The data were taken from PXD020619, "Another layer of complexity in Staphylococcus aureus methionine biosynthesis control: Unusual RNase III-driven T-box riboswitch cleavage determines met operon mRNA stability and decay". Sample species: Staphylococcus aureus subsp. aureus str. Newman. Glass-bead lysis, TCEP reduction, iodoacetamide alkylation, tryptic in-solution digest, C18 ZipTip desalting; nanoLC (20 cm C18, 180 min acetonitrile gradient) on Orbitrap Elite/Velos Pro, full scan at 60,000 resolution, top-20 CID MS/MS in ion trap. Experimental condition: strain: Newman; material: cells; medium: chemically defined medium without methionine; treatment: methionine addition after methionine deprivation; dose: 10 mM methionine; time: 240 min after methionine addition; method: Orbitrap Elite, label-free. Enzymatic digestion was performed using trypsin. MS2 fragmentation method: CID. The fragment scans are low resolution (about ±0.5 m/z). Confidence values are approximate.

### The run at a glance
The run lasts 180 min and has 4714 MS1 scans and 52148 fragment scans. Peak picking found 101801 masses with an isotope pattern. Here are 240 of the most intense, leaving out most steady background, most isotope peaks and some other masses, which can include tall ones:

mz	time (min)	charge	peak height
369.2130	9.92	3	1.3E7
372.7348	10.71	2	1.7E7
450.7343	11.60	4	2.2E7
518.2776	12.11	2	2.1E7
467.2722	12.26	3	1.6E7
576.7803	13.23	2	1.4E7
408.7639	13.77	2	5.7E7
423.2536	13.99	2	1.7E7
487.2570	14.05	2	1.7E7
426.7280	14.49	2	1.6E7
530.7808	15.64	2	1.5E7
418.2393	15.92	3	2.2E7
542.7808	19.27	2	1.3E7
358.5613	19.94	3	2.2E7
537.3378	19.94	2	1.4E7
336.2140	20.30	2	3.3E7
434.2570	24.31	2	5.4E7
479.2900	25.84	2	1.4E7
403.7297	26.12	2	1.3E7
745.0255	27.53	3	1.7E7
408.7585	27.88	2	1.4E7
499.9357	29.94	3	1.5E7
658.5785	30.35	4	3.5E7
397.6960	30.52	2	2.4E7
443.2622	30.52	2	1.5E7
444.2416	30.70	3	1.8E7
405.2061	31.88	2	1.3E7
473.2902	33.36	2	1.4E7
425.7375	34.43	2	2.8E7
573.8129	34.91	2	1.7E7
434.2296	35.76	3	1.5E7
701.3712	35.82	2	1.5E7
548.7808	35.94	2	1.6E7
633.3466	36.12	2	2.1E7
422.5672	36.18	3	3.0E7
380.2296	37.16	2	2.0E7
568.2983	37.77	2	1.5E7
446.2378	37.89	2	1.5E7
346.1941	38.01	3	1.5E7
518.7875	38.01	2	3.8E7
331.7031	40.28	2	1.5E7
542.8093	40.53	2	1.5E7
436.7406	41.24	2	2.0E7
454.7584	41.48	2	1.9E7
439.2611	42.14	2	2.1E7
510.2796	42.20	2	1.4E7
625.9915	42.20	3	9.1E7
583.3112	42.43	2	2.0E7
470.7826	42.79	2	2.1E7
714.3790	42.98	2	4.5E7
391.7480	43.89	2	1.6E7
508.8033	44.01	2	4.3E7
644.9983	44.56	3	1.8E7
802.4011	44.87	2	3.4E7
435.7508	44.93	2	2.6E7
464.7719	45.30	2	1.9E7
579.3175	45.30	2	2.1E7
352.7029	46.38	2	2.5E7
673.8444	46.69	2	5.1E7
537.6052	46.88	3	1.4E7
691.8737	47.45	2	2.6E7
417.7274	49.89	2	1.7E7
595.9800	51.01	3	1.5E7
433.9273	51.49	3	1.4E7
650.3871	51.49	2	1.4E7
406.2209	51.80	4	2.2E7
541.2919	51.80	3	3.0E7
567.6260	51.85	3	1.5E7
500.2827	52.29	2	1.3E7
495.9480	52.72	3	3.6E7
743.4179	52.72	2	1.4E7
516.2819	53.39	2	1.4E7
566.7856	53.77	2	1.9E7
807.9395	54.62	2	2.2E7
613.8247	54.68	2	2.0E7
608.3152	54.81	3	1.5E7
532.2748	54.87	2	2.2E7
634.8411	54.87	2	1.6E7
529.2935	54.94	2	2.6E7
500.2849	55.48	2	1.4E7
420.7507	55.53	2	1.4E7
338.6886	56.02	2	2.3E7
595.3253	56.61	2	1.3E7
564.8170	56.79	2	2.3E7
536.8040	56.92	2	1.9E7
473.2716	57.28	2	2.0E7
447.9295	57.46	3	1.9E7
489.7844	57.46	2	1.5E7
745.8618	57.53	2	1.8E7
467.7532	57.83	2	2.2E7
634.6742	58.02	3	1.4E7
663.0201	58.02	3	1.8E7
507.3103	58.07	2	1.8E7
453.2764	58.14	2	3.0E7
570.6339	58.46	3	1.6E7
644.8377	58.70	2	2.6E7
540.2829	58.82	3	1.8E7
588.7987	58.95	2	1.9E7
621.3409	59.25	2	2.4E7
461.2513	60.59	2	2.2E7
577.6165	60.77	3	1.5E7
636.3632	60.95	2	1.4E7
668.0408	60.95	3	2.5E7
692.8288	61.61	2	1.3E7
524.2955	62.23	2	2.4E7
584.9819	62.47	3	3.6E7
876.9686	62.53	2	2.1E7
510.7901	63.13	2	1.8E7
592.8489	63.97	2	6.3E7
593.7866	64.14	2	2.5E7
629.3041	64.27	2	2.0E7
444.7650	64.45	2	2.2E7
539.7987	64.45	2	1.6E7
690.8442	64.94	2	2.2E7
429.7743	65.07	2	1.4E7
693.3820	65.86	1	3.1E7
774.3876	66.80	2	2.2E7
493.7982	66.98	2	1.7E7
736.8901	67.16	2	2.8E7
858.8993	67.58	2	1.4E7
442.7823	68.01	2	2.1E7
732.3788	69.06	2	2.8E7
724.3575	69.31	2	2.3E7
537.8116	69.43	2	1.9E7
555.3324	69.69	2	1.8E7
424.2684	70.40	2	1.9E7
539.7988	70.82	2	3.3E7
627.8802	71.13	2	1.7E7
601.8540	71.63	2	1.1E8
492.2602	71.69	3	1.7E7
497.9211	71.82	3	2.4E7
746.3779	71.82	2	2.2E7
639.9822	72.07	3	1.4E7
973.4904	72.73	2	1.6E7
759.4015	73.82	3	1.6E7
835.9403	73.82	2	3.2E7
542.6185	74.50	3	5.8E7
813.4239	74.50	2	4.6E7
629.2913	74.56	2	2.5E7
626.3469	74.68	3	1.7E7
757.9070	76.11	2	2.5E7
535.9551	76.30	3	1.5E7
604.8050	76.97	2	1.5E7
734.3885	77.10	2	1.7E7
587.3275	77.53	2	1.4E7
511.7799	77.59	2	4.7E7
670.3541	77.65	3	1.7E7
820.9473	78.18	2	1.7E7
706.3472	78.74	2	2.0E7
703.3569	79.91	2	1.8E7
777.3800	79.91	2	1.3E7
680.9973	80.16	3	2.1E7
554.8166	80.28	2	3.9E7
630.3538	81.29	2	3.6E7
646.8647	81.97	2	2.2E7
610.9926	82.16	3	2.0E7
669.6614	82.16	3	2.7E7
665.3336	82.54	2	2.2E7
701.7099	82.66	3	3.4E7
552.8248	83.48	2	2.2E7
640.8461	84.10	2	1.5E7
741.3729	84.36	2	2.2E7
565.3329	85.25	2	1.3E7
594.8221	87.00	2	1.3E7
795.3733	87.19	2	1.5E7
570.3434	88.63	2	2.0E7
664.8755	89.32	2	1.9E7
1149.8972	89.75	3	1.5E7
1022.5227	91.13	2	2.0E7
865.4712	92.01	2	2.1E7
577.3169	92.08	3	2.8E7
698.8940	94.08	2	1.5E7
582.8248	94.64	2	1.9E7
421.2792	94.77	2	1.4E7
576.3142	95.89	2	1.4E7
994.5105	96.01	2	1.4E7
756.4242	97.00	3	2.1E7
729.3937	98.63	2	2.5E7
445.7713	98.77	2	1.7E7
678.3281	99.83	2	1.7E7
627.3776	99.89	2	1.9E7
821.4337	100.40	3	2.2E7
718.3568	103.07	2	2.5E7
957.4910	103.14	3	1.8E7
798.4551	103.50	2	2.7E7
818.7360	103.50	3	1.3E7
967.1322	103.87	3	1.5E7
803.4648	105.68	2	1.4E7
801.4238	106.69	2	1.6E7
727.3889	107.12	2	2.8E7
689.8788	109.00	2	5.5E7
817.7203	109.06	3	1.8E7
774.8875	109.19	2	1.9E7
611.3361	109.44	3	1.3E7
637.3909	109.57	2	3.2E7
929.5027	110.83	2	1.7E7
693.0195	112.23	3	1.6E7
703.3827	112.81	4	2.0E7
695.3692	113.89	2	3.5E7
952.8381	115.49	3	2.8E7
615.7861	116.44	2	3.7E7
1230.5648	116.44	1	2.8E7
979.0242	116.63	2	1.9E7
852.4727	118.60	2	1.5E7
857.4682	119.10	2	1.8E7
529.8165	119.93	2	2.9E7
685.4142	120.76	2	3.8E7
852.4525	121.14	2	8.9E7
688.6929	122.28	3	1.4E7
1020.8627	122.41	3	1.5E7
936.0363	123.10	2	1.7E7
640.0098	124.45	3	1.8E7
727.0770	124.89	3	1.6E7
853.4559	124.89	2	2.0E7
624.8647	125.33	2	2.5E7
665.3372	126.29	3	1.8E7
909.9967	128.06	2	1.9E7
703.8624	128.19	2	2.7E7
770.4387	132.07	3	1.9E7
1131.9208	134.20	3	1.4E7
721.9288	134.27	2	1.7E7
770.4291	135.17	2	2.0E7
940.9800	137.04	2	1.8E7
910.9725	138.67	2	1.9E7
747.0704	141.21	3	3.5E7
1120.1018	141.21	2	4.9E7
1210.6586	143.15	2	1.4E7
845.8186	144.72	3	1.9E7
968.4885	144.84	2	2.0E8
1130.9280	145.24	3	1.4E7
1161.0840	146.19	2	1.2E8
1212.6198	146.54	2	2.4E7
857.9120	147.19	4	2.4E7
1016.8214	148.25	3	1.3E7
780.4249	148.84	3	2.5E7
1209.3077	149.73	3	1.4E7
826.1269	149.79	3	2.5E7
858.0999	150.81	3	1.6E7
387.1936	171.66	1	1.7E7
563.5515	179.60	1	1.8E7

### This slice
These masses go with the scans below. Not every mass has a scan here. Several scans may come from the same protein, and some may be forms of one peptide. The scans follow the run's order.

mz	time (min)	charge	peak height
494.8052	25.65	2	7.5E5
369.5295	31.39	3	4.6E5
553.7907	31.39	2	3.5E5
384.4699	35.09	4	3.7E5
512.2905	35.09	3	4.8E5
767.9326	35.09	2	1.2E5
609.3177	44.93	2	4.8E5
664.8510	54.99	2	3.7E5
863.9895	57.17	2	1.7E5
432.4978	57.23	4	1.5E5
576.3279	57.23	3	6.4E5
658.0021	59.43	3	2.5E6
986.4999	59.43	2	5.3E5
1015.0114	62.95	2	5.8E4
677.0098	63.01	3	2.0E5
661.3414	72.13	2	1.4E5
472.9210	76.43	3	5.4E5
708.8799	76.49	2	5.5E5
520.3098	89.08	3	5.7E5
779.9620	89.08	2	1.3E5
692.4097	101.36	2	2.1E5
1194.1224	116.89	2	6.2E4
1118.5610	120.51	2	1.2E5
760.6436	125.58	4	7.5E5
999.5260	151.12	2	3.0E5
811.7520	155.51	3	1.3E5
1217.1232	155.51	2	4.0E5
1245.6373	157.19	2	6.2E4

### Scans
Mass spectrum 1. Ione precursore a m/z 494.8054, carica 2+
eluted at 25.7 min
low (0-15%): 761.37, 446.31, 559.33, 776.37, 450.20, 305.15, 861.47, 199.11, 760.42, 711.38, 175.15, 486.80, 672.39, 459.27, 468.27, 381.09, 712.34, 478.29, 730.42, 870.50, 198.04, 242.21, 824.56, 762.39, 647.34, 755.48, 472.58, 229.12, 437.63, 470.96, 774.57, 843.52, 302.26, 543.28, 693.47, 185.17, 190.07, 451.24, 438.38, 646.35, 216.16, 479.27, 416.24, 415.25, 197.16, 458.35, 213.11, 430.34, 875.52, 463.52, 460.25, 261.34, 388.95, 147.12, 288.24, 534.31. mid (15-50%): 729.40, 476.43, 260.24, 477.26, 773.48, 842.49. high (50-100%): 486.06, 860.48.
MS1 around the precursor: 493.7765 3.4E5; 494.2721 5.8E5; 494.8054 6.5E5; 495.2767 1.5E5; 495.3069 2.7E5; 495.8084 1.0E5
Ranked matches:
* KSTIIGEIK (prob. 0.99)
Matched peaks: y1 (147.12), y2 (260.24), y4 (446.31), y5 (559.33), y6 (672.39), y7 (773.48), y8 (860.48), b2 (216.16), b5 (543.28), b7 (729.40), b8 (842.49), y2-H2O (242.21), y7-H2O (755.48), b2-H2O (198.04), b2-NH3 (199.11), b7-H2O (711.38), b8-H2O (824.56), precursor-H2O(2+) (486.06), b7 M+1 (730.42), y7 M+1 (774.57), y8 M+1 (861.47)

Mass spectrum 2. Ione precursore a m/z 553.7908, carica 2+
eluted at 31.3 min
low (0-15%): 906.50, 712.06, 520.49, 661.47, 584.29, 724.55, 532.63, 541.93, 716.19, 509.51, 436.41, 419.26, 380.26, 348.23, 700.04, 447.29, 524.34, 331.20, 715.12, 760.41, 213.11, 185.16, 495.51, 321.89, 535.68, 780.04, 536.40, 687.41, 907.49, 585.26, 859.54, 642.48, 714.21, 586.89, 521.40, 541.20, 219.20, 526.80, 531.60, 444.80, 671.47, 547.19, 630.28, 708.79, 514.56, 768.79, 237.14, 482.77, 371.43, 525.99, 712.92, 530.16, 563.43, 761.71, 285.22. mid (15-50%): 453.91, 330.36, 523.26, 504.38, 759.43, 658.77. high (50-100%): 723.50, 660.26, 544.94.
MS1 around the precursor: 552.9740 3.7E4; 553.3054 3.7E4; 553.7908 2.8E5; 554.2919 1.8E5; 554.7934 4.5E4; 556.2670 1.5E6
Ranked matches:
* VTFVHSNFR (prob. 0.99)
Matched peaks: y3 (436.41), y4 (523.26), y5 (660.26), y6 (759.43), y7 (906.50), y7(2+) (453.91), y8(2+) (504.38), b3 (348.23), b4 (447.29), b5 (584.29), b6 (671.47), b3-H2O or y5(2+) (330.36), precursor-H2O(2+) (544.94), y4 M+1 (524.34), b5 M+1 (585.26), y6 M+1 (760.41), y7 M+1 (907.49)

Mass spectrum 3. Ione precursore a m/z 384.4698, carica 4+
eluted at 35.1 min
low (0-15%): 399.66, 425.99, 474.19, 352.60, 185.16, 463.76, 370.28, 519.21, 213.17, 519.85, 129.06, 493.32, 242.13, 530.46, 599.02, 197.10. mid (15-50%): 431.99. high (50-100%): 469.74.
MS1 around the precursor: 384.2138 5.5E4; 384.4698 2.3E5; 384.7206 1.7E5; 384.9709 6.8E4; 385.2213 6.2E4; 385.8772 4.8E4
Ranked matches:
* GALPHGVASDKIIEK (prob. 0.99)
Matched peaks: y11(3+) (399.66), y12(3+) (431.99), y13(3+) (469.74), b8(2+) (352.60)

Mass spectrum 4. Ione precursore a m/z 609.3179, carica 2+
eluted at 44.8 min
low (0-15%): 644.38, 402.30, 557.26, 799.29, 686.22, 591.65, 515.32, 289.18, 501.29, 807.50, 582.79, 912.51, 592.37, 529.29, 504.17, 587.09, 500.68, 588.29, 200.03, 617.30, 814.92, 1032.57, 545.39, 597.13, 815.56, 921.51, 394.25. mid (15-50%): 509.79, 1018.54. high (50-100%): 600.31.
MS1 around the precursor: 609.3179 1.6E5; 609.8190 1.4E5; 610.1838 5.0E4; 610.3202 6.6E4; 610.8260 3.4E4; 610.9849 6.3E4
Ranked matches:
* QAPNYEIINR (prob. 0.99)
Matched peaks: y2 (289.18), y3 (402.30), y4 (515.32), y5 (644.38), y6 (807.50), y8 (1018.54), y8(2+) (509.79), b5-NH3 (557.26), b6-NH3 (686.22), b7-NH3 (799.29), b8-NH3 (912.51), precursor-H2O(2+) (600.31)

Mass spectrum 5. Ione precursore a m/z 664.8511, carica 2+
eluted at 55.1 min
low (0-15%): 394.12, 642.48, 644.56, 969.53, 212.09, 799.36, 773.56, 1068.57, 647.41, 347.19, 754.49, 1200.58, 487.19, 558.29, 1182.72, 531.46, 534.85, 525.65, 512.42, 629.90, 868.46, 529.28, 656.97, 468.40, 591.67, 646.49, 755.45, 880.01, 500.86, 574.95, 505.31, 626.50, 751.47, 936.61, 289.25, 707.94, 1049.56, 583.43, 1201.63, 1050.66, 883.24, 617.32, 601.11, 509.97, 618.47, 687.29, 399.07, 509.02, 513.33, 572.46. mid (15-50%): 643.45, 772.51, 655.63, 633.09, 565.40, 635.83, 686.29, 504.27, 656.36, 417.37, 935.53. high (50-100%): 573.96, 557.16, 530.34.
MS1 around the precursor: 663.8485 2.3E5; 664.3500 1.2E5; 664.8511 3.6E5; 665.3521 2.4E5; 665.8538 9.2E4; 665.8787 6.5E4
Ranked matches:
* (pyro)-QAPNYEIINRK (prob. 0.98)
Matched peaks: y3 (417.37), y4 (530.34), y5 (643.45), y6 (772.51), y7 (935.53), y7(2+) (468.40), y8 (1049.56), y9(2+) (573.96), b4 (394.12), b5 (557.16), b6 (686.29), b7 (799.36), b10 (1182.72), y4-H2O (512.42), y5-NH3 (626.50), y6-H2O (754.49), y10-NH3 (1200.58), a5 (529.28), precursor-H2O(2+) (655.63), y4 M+1 (531.46), b5 M+1 (558.29), y5 M+1 (644.56), b6 M+1 (687.29), y6 M+1 (773.56), y7 M+1 (936.61), y10-NH3 M+1 (1201.63)

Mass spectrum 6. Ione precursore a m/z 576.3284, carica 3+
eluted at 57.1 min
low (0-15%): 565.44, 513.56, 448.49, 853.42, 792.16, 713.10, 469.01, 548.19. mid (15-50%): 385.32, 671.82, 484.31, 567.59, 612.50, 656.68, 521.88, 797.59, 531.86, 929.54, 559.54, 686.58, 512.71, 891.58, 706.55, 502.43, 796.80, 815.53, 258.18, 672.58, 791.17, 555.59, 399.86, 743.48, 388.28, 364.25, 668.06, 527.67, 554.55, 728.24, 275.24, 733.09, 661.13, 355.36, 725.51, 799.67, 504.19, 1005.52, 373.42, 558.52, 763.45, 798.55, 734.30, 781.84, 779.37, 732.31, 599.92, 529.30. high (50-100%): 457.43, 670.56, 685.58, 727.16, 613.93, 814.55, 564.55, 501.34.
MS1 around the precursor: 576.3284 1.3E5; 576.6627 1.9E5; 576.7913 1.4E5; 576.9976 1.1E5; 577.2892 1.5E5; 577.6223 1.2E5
Ranked matches:
* IRDVKDADEIALIQK (prob. 0.99)
Matched peaks: y2 (275.24), y3 (388.28), y4 (501.34), y6 (685.58), y7 (814.55), y8 (929.54), y10(2+) (558.52), y12(2+) (671.82), b3 (385.32), b4 (484.31), b5 (612.50), b6(2+) (364.25), b7(2+) (399.86), b8(2+) (457.43), b9(2+) (521.88), b11(2+) (613.93), b12(2+) (670.56), b13(2+) (727.16), b14(2+) (791.17), y2-NH3 (258.18), b8-H2O(2+) or y12(3+) (448.49), y6 M+1 (686.58), y7 M+1 (815.53)

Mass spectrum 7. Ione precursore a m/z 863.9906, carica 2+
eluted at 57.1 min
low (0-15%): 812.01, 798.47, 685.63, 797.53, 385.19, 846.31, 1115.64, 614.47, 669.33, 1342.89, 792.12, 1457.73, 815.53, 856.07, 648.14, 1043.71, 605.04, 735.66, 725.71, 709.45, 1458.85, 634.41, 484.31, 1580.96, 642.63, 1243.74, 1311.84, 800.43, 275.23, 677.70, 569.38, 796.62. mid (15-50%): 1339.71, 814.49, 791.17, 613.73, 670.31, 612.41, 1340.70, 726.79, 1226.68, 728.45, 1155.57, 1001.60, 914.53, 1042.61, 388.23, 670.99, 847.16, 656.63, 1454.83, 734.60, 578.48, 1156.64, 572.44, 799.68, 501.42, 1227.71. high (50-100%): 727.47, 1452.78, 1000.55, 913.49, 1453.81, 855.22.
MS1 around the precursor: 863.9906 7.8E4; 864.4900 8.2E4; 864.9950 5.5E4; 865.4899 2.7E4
The same neutral mass as scan 6, in a different charge state and at about the same time. The peaks in common include that scan's b4, b5, b12(2+), b14(2+), y2, y3, y4 and y7.
Ranked matches:
* IRDVKDADEIALIQK (prob. 0.99)
Matched peaks: y2 (275.23), y3 (388.23), y4 (501.42), y5 (572.44), y7 (814.49), y9 (1000.55), y10 (1115.64), y11 (1243.74), y12 (1342.89), y13 (1457.73), b3 (385.19), b4 (484.31), b5 (612.41), b6 (727.47), b7 (798.47), b8 (913.49), b9 (1042.61), b10 (1155.57), b10(2+) (578.48), b11 (1226.68), b12 (1339.71), b12(2+) (670.31), b13 (1452.78), b14 (1580.96), b14(2+) (791.17), y7-H2O (796.62), y7-NH3 (797.53), b6-H2O (709.45), b10-H2O(2+) (569.38), precursor-H2O(2+) (855.22), b6 M+1 (728.45), y7 M+1 (815.53), b8 M+1 (914.53), y9 M+1 (1001.60), b9 M+1 (1043.71), b10 M+1 (1156.64), b11 M+1 (1227.71), b12 M+1 (1340.70), b13 M+1 (1453.81), y13 M+1 (1458.85)

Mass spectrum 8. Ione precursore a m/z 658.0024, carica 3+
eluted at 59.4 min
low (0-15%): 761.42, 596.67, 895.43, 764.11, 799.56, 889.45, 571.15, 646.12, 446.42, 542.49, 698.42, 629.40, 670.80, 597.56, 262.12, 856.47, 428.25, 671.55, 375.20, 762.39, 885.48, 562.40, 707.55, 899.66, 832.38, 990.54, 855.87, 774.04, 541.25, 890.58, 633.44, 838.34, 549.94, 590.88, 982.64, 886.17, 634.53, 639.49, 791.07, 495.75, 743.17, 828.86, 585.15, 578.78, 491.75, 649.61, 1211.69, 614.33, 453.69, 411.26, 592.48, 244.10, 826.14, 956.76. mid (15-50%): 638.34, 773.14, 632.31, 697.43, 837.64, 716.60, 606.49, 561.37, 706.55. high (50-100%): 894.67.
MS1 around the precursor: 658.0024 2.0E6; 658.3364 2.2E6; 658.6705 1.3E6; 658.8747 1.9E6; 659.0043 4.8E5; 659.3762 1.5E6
Ranked matches:
* AINEIRPGMTGAEADAISR (prob. 0.99)
Matched peaks: y2 (262.12), y3 (375.20), y4 (446.42), y5 (561.37), y6 (632.31), y7 (761.42), y8 (832.38), y9 (889.45), y10 (990.54), y10(2+) (495.75), y13(2+) (638.34), y14(2+) (716.60), y15(2+) (773.14), y16(2+) (837.64), y17(2+) (894.67), y17(3+) (596.67), b5 (541.25), b6 (697.43), b9 (982.64), b9(2+) (491.75), b10(2+) (542.49), b12 (1211.69), b12(2+) (606.49), b13(2+) (670.80), b14(2+) (706.55), b16(2+) (799.56), b17(2+) (855.87), b18(2+) (899.66), y17-H2O(2+) (885.48), b15(2+) or y15-H2O(2+) (764.11), y5 M+1 (562.40), y6 M+1 (633.44), b6 M+1 (698.42), y7 M+1 (762.39), y9 M+1 (890.58)

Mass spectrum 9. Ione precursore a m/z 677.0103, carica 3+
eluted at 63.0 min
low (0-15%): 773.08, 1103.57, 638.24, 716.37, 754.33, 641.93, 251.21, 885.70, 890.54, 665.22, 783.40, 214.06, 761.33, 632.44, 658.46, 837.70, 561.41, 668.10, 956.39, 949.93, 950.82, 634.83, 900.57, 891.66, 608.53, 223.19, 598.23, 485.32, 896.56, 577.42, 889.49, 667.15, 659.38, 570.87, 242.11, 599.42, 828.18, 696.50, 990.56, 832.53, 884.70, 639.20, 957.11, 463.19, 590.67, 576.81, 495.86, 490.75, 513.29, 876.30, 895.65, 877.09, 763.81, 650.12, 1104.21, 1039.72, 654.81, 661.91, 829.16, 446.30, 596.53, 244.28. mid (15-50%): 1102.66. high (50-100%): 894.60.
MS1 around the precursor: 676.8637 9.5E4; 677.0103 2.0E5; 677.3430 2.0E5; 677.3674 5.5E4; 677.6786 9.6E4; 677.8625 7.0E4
Against scan 8, the neutral mass is about 57.02 Da heavier. Shared peaks include scan 8's y6, y7, y9, y13(2+), y14(2+), y15(2+), y16(2+) and y17(2+). Moved by the same mass, divided by the ion's charge: scan 8's b5 to 598.23, b6 to 754.33, b10(2+) to 570.87.
Ranked matches:
* (cam)-AINEIRPGMTGAEADAISR (prob. 0.85)
Matched peaks: y6 (632.44), y7 (761.33), y9 (889.49), y13(2+) (638.24), y14(2+) (716.37), y15(2+) (773.08), y16(2+) (837.70), y17(2+) (894.60), b2 (242.11), b4 (485.32), b5 (598.23), b6 (754.33), b10(2+) (570.87), b8-H2O (890.54), b8-H2O M+1 (891.66)

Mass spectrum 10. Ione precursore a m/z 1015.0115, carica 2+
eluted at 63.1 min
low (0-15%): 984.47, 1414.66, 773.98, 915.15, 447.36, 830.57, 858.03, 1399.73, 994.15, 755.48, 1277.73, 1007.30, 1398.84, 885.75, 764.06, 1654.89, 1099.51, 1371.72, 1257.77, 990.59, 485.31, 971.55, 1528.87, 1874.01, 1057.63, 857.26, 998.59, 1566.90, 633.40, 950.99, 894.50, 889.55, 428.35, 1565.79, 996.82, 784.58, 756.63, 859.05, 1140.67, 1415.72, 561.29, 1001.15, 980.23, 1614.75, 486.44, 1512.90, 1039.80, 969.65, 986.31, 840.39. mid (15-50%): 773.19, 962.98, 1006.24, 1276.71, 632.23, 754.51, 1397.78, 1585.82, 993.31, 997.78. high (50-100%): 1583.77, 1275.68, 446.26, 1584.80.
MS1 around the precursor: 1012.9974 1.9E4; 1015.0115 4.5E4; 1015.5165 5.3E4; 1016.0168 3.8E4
The same neutral mass as scan 9, in a different charge state and at about the same time. The peaks in common include scan 9's b4, b6, y6, y9, y15(2+) and y17(2+).
Ranked matches:
* (cam)-AINEIRPGMTGAEADAISR (prob. 0.80)
Matched peaks: y4 (446.26), y6 (632.23), y9 (889.55), y10 (990.59), y13 (1275.68), y15(2+) (773.19), y17(2+) (894.50), y18(2+) (950.99), b4 (485.31), b6 (754.51), b10 (1140.67), b13 (1397.78), b15 (1583.77), b16 (1654.89), y4-H2O (428.35), y13-H2O (1257.77), y14-NH3 (1414.66), y15-H2O(2+) (764.06), y17-H2O(2+) (885.75), b15-H2O (1565.79), b15-NH3 (1566.90), precursor-H2O(2+) (1006.24), y4 M+1 (447.36), y6 M+1 (633.40), b6 M+1 (755.48), y13 M+1 (1276.71), b13 M+1 (1398.84), y14-NH3 M+1 (1415.72), b15 M+1 (1584.80)

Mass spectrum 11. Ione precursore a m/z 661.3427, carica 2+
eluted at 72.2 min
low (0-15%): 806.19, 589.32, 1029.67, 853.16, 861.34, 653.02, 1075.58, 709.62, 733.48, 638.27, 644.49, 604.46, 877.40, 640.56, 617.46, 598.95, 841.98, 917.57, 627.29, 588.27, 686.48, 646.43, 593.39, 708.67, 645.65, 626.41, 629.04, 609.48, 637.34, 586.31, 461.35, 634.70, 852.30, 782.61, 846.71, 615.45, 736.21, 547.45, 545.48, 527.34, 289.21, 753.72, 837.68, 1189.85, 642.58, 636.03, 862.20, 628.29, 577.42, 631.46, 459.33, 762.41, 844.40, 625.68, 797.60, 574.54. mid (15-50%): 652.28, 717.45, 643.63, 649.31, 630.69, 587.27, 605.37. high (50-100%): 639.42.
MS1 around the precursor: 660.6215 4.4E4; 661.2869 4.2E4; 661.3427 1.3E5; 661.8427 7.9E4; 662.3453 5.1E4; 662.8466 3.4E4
Ranked matches:
* YLQSIQQTLNN (prob. 0.99)
Matched peaks: y4 (461.35), y5 (589.32), y6 (717.45), y8 (917.57), b5 (605.37), b6 (733.48), b7 (861.34), b9 (1075.58), b5-H2O (587.27), b7-NH3 (844.40), precursor-H2O(2+) (652.28), b7 M+1 (862.20)

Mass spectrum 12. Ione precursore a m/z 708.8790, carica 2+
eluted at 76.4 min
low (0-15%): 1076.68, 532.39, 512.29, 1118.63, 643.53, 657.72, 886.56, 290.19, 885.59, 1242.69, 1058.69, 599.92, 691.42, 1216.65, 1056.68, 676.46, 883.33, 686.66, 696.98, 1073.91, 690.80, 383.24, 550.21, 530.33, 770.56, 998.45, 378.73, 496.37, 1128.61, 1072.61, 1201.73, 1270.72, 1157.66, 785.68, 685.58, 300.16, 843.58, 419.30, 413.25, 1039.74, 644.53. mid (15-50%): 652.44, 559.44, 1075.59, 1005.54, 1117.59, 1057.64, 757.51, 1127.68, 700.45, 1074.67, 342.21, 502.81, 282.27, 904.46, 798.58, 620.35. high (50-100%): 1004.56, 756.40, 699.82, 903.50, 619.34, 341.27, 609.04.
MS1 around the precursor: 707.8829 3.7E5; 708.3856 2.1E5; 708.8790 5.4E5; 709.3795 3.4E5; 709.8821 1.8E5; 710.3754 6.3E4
Ranked matches:
* ISVITFHSLEDR (prob. 0.99)
Matched peaks: y2 (290.19), y3 (419.30), y4 (532.39), y5 (619.34), y6 (756.40), y6(2+) (378.73), y7 (903.50), y8 (1004.56), y8(2+) (502.81), y9 (1117.59), y9(2+) (559.44), y10 (1216.65), y10(2+) (609.04), y11(2+) (652.44), b3 (300.16), b4 (413.25), b7 (798.58), b8 (885.59), b10 (1127.68), b11 (1242.69), y7-NH3 (886.56), y10-H2O(2+) (599.92), b3-H2O (282.27), b5-H2O (496.37), a7 (770.56), b6-H2O or y11-H2O(2+) (643.53), precursor-H2O(2+) (699.82), y5 M+1 (620.35), y6 M+1 (757.51), y7 M+1 (904.46), y8 M+1 (1005.54), y9 M+1 (1118.63), b10 M+1 (1128.61)

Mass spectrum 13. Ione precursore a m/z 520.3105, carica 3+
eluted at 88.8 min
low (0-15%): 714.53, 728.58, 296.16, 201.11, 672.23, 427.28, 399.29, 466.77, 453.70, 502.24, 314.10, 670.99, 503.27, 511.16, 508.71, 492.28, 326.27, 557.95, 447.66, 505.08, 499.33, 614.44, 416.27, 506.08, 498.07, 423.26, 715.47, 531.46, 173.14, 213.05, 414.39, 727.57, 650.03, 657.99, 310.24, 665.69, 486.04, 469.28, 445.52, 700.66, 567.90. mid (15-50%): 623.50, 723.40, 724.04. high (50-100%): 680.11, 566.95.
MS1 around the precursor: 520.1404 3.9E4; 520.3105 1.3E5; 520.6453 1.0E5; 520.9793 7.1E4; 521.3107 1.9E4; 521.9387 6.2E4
Ranked matches:
* ISLISISNTVDKIR (prob. 0.99)
Matched peaks: y8(2+) (466.77), y10(2+) (566.95), y11(2+) (623.50), y12(2+) (680.11), y12(3+) (453.70), y13(2+) (723.40), b2 (201.11), b3 (314.10), b4 (427.28), y12-H2O(2+) (670.99), b3-H2O (296.16), b7 or y13-H2O(2+) (714.53)

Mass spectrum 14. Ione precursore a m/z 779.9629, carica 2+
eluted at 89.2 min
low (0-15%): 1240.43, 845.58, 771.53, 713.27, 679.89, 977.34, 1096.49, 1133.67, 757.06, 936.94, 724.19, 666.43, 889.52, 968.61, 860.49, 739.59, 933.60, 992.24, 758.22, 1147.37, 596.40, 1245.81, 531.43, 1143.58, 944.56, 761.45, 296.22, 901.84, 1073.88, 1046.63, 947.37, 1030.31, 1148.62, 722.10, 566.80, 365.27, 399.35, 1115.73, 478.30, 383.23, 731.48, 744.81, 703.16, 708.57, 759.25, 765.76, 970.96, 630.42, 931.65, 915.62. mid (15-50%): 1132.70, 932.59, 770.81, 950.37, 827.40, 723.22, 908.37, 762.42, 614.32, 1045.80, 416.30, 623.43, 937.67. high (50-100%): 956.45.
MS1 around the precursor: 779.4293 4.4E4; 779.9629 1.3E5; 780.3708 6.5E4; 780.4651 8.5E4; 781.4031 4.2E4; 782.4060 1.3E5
Same neutral mass as scan 13, in a different charge state and at about the same time. Shared peaks include scan 13's y10(2+), y11(2+) and y12(2+).
Ranked matches:
* ISLISISNTVDKIR (prob. 0.99)
Matched peaks: y3 (416.30), y4 (531.43), y5 (630.42), y6 (731.48), y7 (845.58), y8 (932.59), y9 (1045.80), y10 (1132.70), y10(2+) (566.80), y11 (1245.81), y11(2+) (623.43), y12(2+) (679.89), b11 (1143.58), y8-NH3 (915.62), b3-H2O (296.22), precursor-H2O(2+) (770.81), y8 M+1 (933.60), y9 M+1 (1046.63), y10 M+1 (1133.67)

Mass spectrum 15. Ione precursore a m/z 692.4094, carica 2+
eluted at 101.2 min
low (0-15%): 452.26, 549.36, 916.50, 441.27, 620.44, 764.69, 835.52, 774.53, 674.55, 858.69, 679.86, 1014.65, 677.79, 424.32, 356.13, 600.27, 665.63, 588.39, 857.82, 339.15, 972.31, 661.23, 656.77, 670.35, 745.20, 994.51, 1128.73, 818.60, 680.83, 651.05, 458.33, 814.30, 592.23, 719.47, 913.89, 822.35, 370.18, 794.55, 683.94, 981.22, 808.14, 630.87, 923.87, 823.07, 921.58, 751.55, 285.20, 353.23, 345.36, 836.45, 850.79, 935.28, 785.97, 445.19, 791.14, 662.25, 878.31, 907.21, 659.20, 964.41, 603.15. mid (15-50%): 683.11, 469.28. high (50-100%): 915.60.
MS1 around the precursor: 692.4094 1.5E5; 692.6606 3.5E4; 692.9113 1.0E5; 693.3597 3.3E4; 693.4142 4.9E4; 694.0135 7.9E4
Ranked matches:
* AIANVPVVAGFGIR (prob. 0.99)
Matched peaks: y6 (620.44), y9 (915.60), y10 (1014.65), y11 (1128.73), b5 (469.28), b9 (835.52), b5-NH3 (452.26), a5 (441.27), precursor-H2O(2+) (683.11), b9 M+1 (836.45), y9 M+1 (916.50)

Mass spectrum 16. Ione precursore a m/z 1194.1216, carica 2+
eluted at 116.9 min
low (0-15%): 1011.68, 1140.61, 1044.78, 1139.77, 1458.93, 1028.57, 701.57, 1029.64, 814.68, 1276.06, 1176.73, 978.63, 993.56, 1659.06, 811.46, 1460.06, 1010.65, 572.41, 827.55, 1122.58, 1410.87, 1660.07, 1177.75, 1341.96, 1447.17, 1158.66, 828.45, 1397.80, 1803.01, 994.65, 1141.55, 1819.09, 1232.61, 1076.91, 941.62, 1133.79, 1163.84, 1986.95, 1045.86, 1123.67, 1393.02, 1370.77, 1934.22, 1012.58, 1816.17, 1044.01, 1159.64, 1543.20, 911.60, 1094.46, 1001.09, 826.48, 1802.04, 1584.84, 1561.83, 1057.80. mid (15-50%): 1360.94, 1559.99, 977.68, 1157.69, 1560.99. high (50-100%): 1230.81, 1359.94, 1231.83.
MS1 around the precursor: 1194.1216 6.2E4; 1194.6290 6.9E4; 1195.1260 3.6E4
Ranked matches:
* LQVNNC(cam)VTVEPGVYIEGLGGIR (prob. 0.99)
Matched peaks: y6 (572.41), y7 (701.57), y8 (814.68), y9 (977.68), y11 (1133.79), y12 (1230.81), y13 (1359.94), y14 (1458.93), y15 (1559.99), y16 (1659.06), y17 (1819.09), b9 (1028.57), b10 (1157.69), b13 (1410.87), b16 (1816.17), y13-H2O (1341.96), y17-NH3 (1802.04), b7-NH3 (811.46), b8-H2O (911.60), b9-H2O (1010.65), b9-NH3 (1011.68), b10-H2O (1139.77), b10-NH3 (1140.61), y9 M+1 (978.63), b9-NH3 M+1 (1012.58), b9 M+1 (1029.64), b10-NH3 M+1 (1141.55), b10 M+1 (1158.66), y12 M+1 (1231.83), y13 M+1 (1360.94), y14 M+1 (1460.06), y15 M+1 (1560.99), y16 M+1 (1660.07)

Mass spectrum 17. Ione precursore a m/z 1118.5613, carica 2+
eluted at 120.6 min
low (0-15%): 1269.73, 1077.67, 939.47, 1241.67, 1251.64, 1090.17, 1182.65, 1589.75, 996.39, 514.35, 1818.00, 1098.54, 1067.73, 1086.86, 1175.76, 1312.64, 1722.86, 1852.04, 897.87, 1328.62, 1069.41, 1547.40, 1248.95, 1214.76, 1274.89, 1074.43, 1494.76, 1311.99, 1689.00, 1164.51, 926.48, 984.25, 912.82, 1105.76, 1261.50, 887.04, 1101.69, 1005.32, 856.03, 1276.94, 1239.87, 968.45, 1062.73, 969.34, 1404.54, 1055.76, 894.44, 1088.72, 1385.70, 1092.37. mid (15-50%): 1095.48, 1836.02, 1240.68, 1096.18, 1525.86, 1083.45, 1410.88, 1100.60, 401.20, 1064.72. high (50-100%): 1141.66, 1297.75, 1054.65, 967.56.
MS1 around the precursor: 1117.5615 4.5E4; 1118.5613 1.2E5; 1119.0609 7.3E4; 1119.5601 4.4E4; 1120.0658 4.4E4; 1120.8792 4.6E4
Ranked matches:
* VDGIYYDLGVSSPQLDIPER (prob. 0.99)
Matched peaks: y3 (401.20), y4 (514.35), y8 (967.56), y9 (1054.65), y10 (1141.66), y11 (1240.68), y12 (1297.75), y13 (1410.88), y14 (1525.86), y15 (1689.00), y16 (1852.04), y16(2+) (926.48), b8 (939.47), b9 (996.39), b10 (1095.48), b11 (1182.65), b12 (1269.73), b14 (1494.76), b16 (1722.86), b17 (1836.02), b10-H2O (1077.67), b11-H2O (1164.51), b12-H2O (1251.64), b15-H2O (1589.75), b17-H2O (1818.00), y9 M+1 (1055.76), y11 M+1 (1241.67)

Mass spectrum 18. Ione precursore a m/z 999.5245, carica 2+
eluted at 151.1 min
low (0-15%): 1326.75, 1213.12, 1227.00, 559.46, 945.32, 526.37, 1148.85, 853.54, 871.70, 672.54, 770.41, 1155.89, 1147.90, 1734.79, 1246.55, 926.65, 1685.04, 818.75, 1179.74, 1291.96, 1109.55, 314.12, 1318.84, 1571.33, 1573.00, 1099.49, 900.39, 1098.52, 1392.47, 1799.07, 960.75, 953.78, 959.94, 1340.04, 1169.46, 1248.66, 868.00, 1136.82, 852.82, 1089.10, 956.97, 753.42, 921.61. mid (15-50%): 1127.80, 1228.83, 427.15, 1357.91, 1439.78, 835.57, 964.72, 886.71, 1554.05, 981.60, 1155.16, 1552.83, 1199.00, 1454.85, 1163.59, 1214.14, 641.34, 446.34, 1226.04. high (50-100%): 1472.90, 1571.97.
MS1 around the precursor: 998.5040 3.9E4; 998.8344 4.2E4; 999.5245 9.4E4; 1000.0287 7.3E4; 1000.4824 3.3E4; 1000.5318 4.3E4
Ranked matches:
* (cam)-AANIVDETYEYILTVVK (prob. 0.75)
Matched peaks: y4 (446.34), y5 (559.46), y6 (672.54), y7 (835.57), y8 (964.72), y9 (1127.80), y10 (1228.83), y11 (1357.91), y12 (1472.90), y13 (1571.97), y14 (1685.04), y15 (1799.07), y15(2+) (900.39), b3 (314.12), b4 (427.15), b5 (526.37), b6 (641.34), b7 (770.41), b10 (1163.59), b11 (1326.75), b12 (1439.78), b13 (1552.83), y12-H2O (1454.85), b7-NH3 (753.42), b8-H2O (853.54), y13 M+1 (1573.00)

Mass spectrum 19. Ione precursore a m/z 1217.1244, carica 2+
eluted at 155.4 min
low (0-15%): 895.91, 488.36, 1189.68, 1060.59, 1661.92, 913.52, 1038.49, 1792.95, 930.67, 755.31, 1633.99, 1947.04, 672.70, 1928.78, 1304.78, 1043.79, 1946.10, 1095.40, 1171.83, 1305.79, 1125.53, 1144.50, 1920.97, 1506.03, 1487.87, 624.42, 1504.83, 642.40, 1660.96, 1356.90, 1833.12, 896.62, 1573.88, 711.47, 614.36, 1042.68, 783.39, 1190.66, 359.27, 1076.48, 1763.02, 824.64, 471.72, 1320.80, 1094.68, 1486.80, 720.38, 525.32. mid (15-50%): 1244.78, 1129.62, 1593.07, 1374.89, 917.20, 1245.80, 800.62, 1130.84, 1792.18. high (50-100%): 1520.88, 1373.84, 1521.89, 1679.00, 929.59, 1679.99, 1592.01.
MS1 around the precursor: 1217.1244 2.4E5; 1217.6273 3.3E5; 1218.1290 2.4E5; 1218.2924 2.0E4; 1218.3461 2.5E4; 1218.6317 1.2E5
Ranked matches:
* IAVNDELSAFEDSIEQAIELVK (prob. 0.99)
Matched peaks: y3 (359.27), y4 (488.36), y6 (672.70), y7 (800.62), y8 (929.59), y10 (1129.62), y11 (1244.78), y12 (1373.84), y13 (1520.88), y14 (1592.01), y15 (1679.00), y16 (1792.18), y17 (1920.97), y20(2+) (1125.53), b6 (642.40), b7 (755.31), b9 (913.52), b10 (1060.59), b11 (1189.68), b12 (1304.78), b14 (1504.83), b15 (1633.99), b17 (1833.12), b18 (1946.10), y12-NH3 (1356.90), y14-H2O (1573.88), y15-H2O (1660.96), y15-NH3 (1661.92), b6-H2O (624.42), b8-H2O (824.64), b14-H2O (1486.80), b14-NH3 (1487.87), a6 (614.36), y8 M+1 (930.67), b11 M+1 (1190.66), y11 M+1 (1245.80), b12 M+1 (1305.79), y12 M+1 (1374.89), b14 M+1 (1506.03), y13 M+1 (1521.89), y14 M+1 (1593.07), y15 M+1 (1679.99), b18 M+1 (1947.04)

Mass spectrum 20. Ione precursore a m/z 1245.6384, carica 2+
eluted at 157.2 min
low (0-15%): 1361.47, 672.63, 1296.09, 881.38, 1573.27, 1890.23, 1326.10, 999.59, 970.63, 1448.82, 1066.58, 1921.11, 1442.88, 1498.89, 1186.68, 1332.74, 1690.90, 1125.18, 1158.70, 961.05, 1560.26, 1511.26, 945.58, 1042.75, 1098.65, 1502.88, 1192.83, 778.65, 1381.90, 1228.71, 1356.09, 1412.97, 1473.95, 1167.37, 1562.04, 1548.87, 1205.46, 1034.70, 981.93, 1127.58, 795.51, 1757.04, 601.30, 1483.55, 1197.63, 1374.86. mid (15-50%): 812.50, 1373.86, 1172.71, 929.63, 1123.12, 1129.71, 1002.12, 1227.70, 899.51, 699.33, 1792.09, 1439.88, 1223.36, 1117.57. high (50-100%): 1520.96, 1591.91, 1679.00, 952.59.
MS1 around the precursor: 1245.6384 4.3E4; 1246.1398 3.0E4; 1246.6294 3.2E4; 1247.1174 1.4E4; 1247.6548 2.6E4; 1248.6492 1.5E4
Against scan 19, the neutral mass is about 57.03 Da heavier. Shared peaks include scan 19's y10, y12, y13, y14, y15, y16, y17 and y20(2+). Shifted by that mass: that scan's b6 to 699.33, b7 to 812.50, b9 to 970.63, b10 to 1117.57, b12 to 1361.47.
Ranked matches:
* (cam)-IAVNDELSAFEDSIEQAIELVK (prob. 0.65)
Matched peaks: y5 (601.30), y6 (672.63), y8 (929.63), y9 (1042.75), y10 (1129.71), y12 (1373.86), y13 (1520.96), y14 (1591.91), y15 (1679.00), y16 (1792.09), y17 (1921.11), y17(2+) (961.05), y20(2+) (1125.18), b6 (699.33), b7 (812.50), b8 (899.51), b9 (970.63), b10 (1117.57), b12 (1361.47), b13 (1448.82), b14 (1562.04), b15 (1690.90), y11-NH3 (1227.70), y13-H2O (1502.88), b7-NH3 (795.51), b8-H2O (881.38), b9-H2O (952.59), y12 M+1 (1374.86)

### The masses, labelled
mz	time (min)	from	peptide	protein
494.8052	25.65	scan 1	KSTIIGEIK	Proline dipeptidase (A0A0H3KCW8)
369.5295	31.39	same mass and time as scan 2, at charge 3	VTFVHSNFR	rsmH
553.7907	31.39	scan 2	VTFVHSNFR	rsmH
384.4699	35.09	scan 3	GALPHGVASDKIIEK	Proline dipeptidase (A0A0H3KCW8)
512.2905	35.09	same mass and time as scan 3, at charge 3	GALPHGVASDKIIEK	Proline dipeptidase (A0A0H3KCW8)
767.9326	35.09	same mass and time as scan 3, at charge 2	GALPHGVASDKIIEK	Proline dipeptidase (A0A0H3KCW8)
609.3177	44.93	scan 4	QAPNYEIINR	Proline dipeptidase (A0A0H3KCW8)
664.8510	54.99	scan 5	(pyro)-QAPNYEIINRK	Proline dipeptidase (A0A0H3KCW8)
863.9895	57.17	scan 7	IRDVKDADEIALIQK	Proline dipeptidase (A0A0H3KCW8)
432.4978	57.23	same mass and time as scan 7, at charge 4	IRDVKDADEIALIQK	Proline dipeptidase (A0A0H3KCW8)
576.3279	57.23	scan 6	IRDVKDADEIALIQK	Proline dipeptidase (A0A0H3KCW8)
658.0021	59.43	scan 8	AINEIRPGMTGAEADAISR	Proline dipeptidase (A0A0H3KCW8)
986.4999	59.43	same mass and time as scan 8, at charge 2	AINEIRPGMTGAEADAISR	Proline dipeptidase (A0A0H3KCW8)
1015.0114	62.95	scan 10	(cam)-AINEIRPGMTGAEADAISR (uncertain)	Proline dipeptidase (A0A0H3KCW8), if the peptide is right
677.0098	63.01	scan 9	(cam)-AINEIRPGMTGAEADAISR	Proline dipeptidase (A0A0H3KCW8)
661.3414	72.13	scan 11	YLQSIQQTLNN	trpA
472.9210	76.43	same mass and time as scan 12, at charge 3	ISVITFHSLEDR	rsmH
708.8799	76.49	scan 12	ISVITFHSLEDR	rsmH
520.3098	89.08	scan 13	ISLISISNTVDKIR	Proline dipeptidase (A0A0H3KCW8)
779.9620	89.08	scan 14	ISLISISNTVDKIR	Proline dipeptidase (A0A0H3KCW8)
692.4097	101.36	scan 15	AIANVPVVAGFGIR	trpA
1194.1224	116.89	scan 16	LQVNNC(cam)VTVEPGVYIEGLGGIR	Proline dipeptidase (A0A0H3KCW8)
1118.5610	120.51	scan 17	VDGIYYDLGVSSPQLDIPER	rsmH
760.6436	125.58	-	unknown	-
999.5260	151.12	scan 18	(cam)-AANIVDETYEYILTVVK (uncertain)	Proline dipeptidase (A0A0H3KCW8), if the peptide is right
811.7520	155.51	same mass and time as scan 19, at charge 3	IAVNDELSAFEDSIEQAIELVK	rsmH
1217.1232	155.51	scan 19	IAVNDELSAFEDSIEQAIELVK	rsmH
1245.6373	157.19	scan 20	(cam)-IAVNDELSAFEDSIEQAIELVK (uncertain)	rsmH, if the peptide is right

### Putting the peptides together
- Scans 1, 3, 4, 5, 6, 7, 8, 9, 13, 14 and 16: 8 peptides of Proline dipeptidase (NWMN_1434, A0A0H3KCW8). These scans cover residues 62-80, 111-137, 190-204, 250-268 and 306-327 of its 353 residues. Scans 10 and 18 may belong here too.
- Scans 2, 12, 17 and 19: 4 peptides of Ribosomal RNA small subunit methyltransferase H (rsmH, A6QG79). These scans cover residues 72-80, 94-113, 211-232 and 237-248 of its 311 residues. Scan 20 may belong here too.
- Scans 11 and 15: 2 peptides of Tryptophan synthase alpha chain (trpA, A6QGS5). These scans cover residues 183-196 and 232-242 of its 242 residues.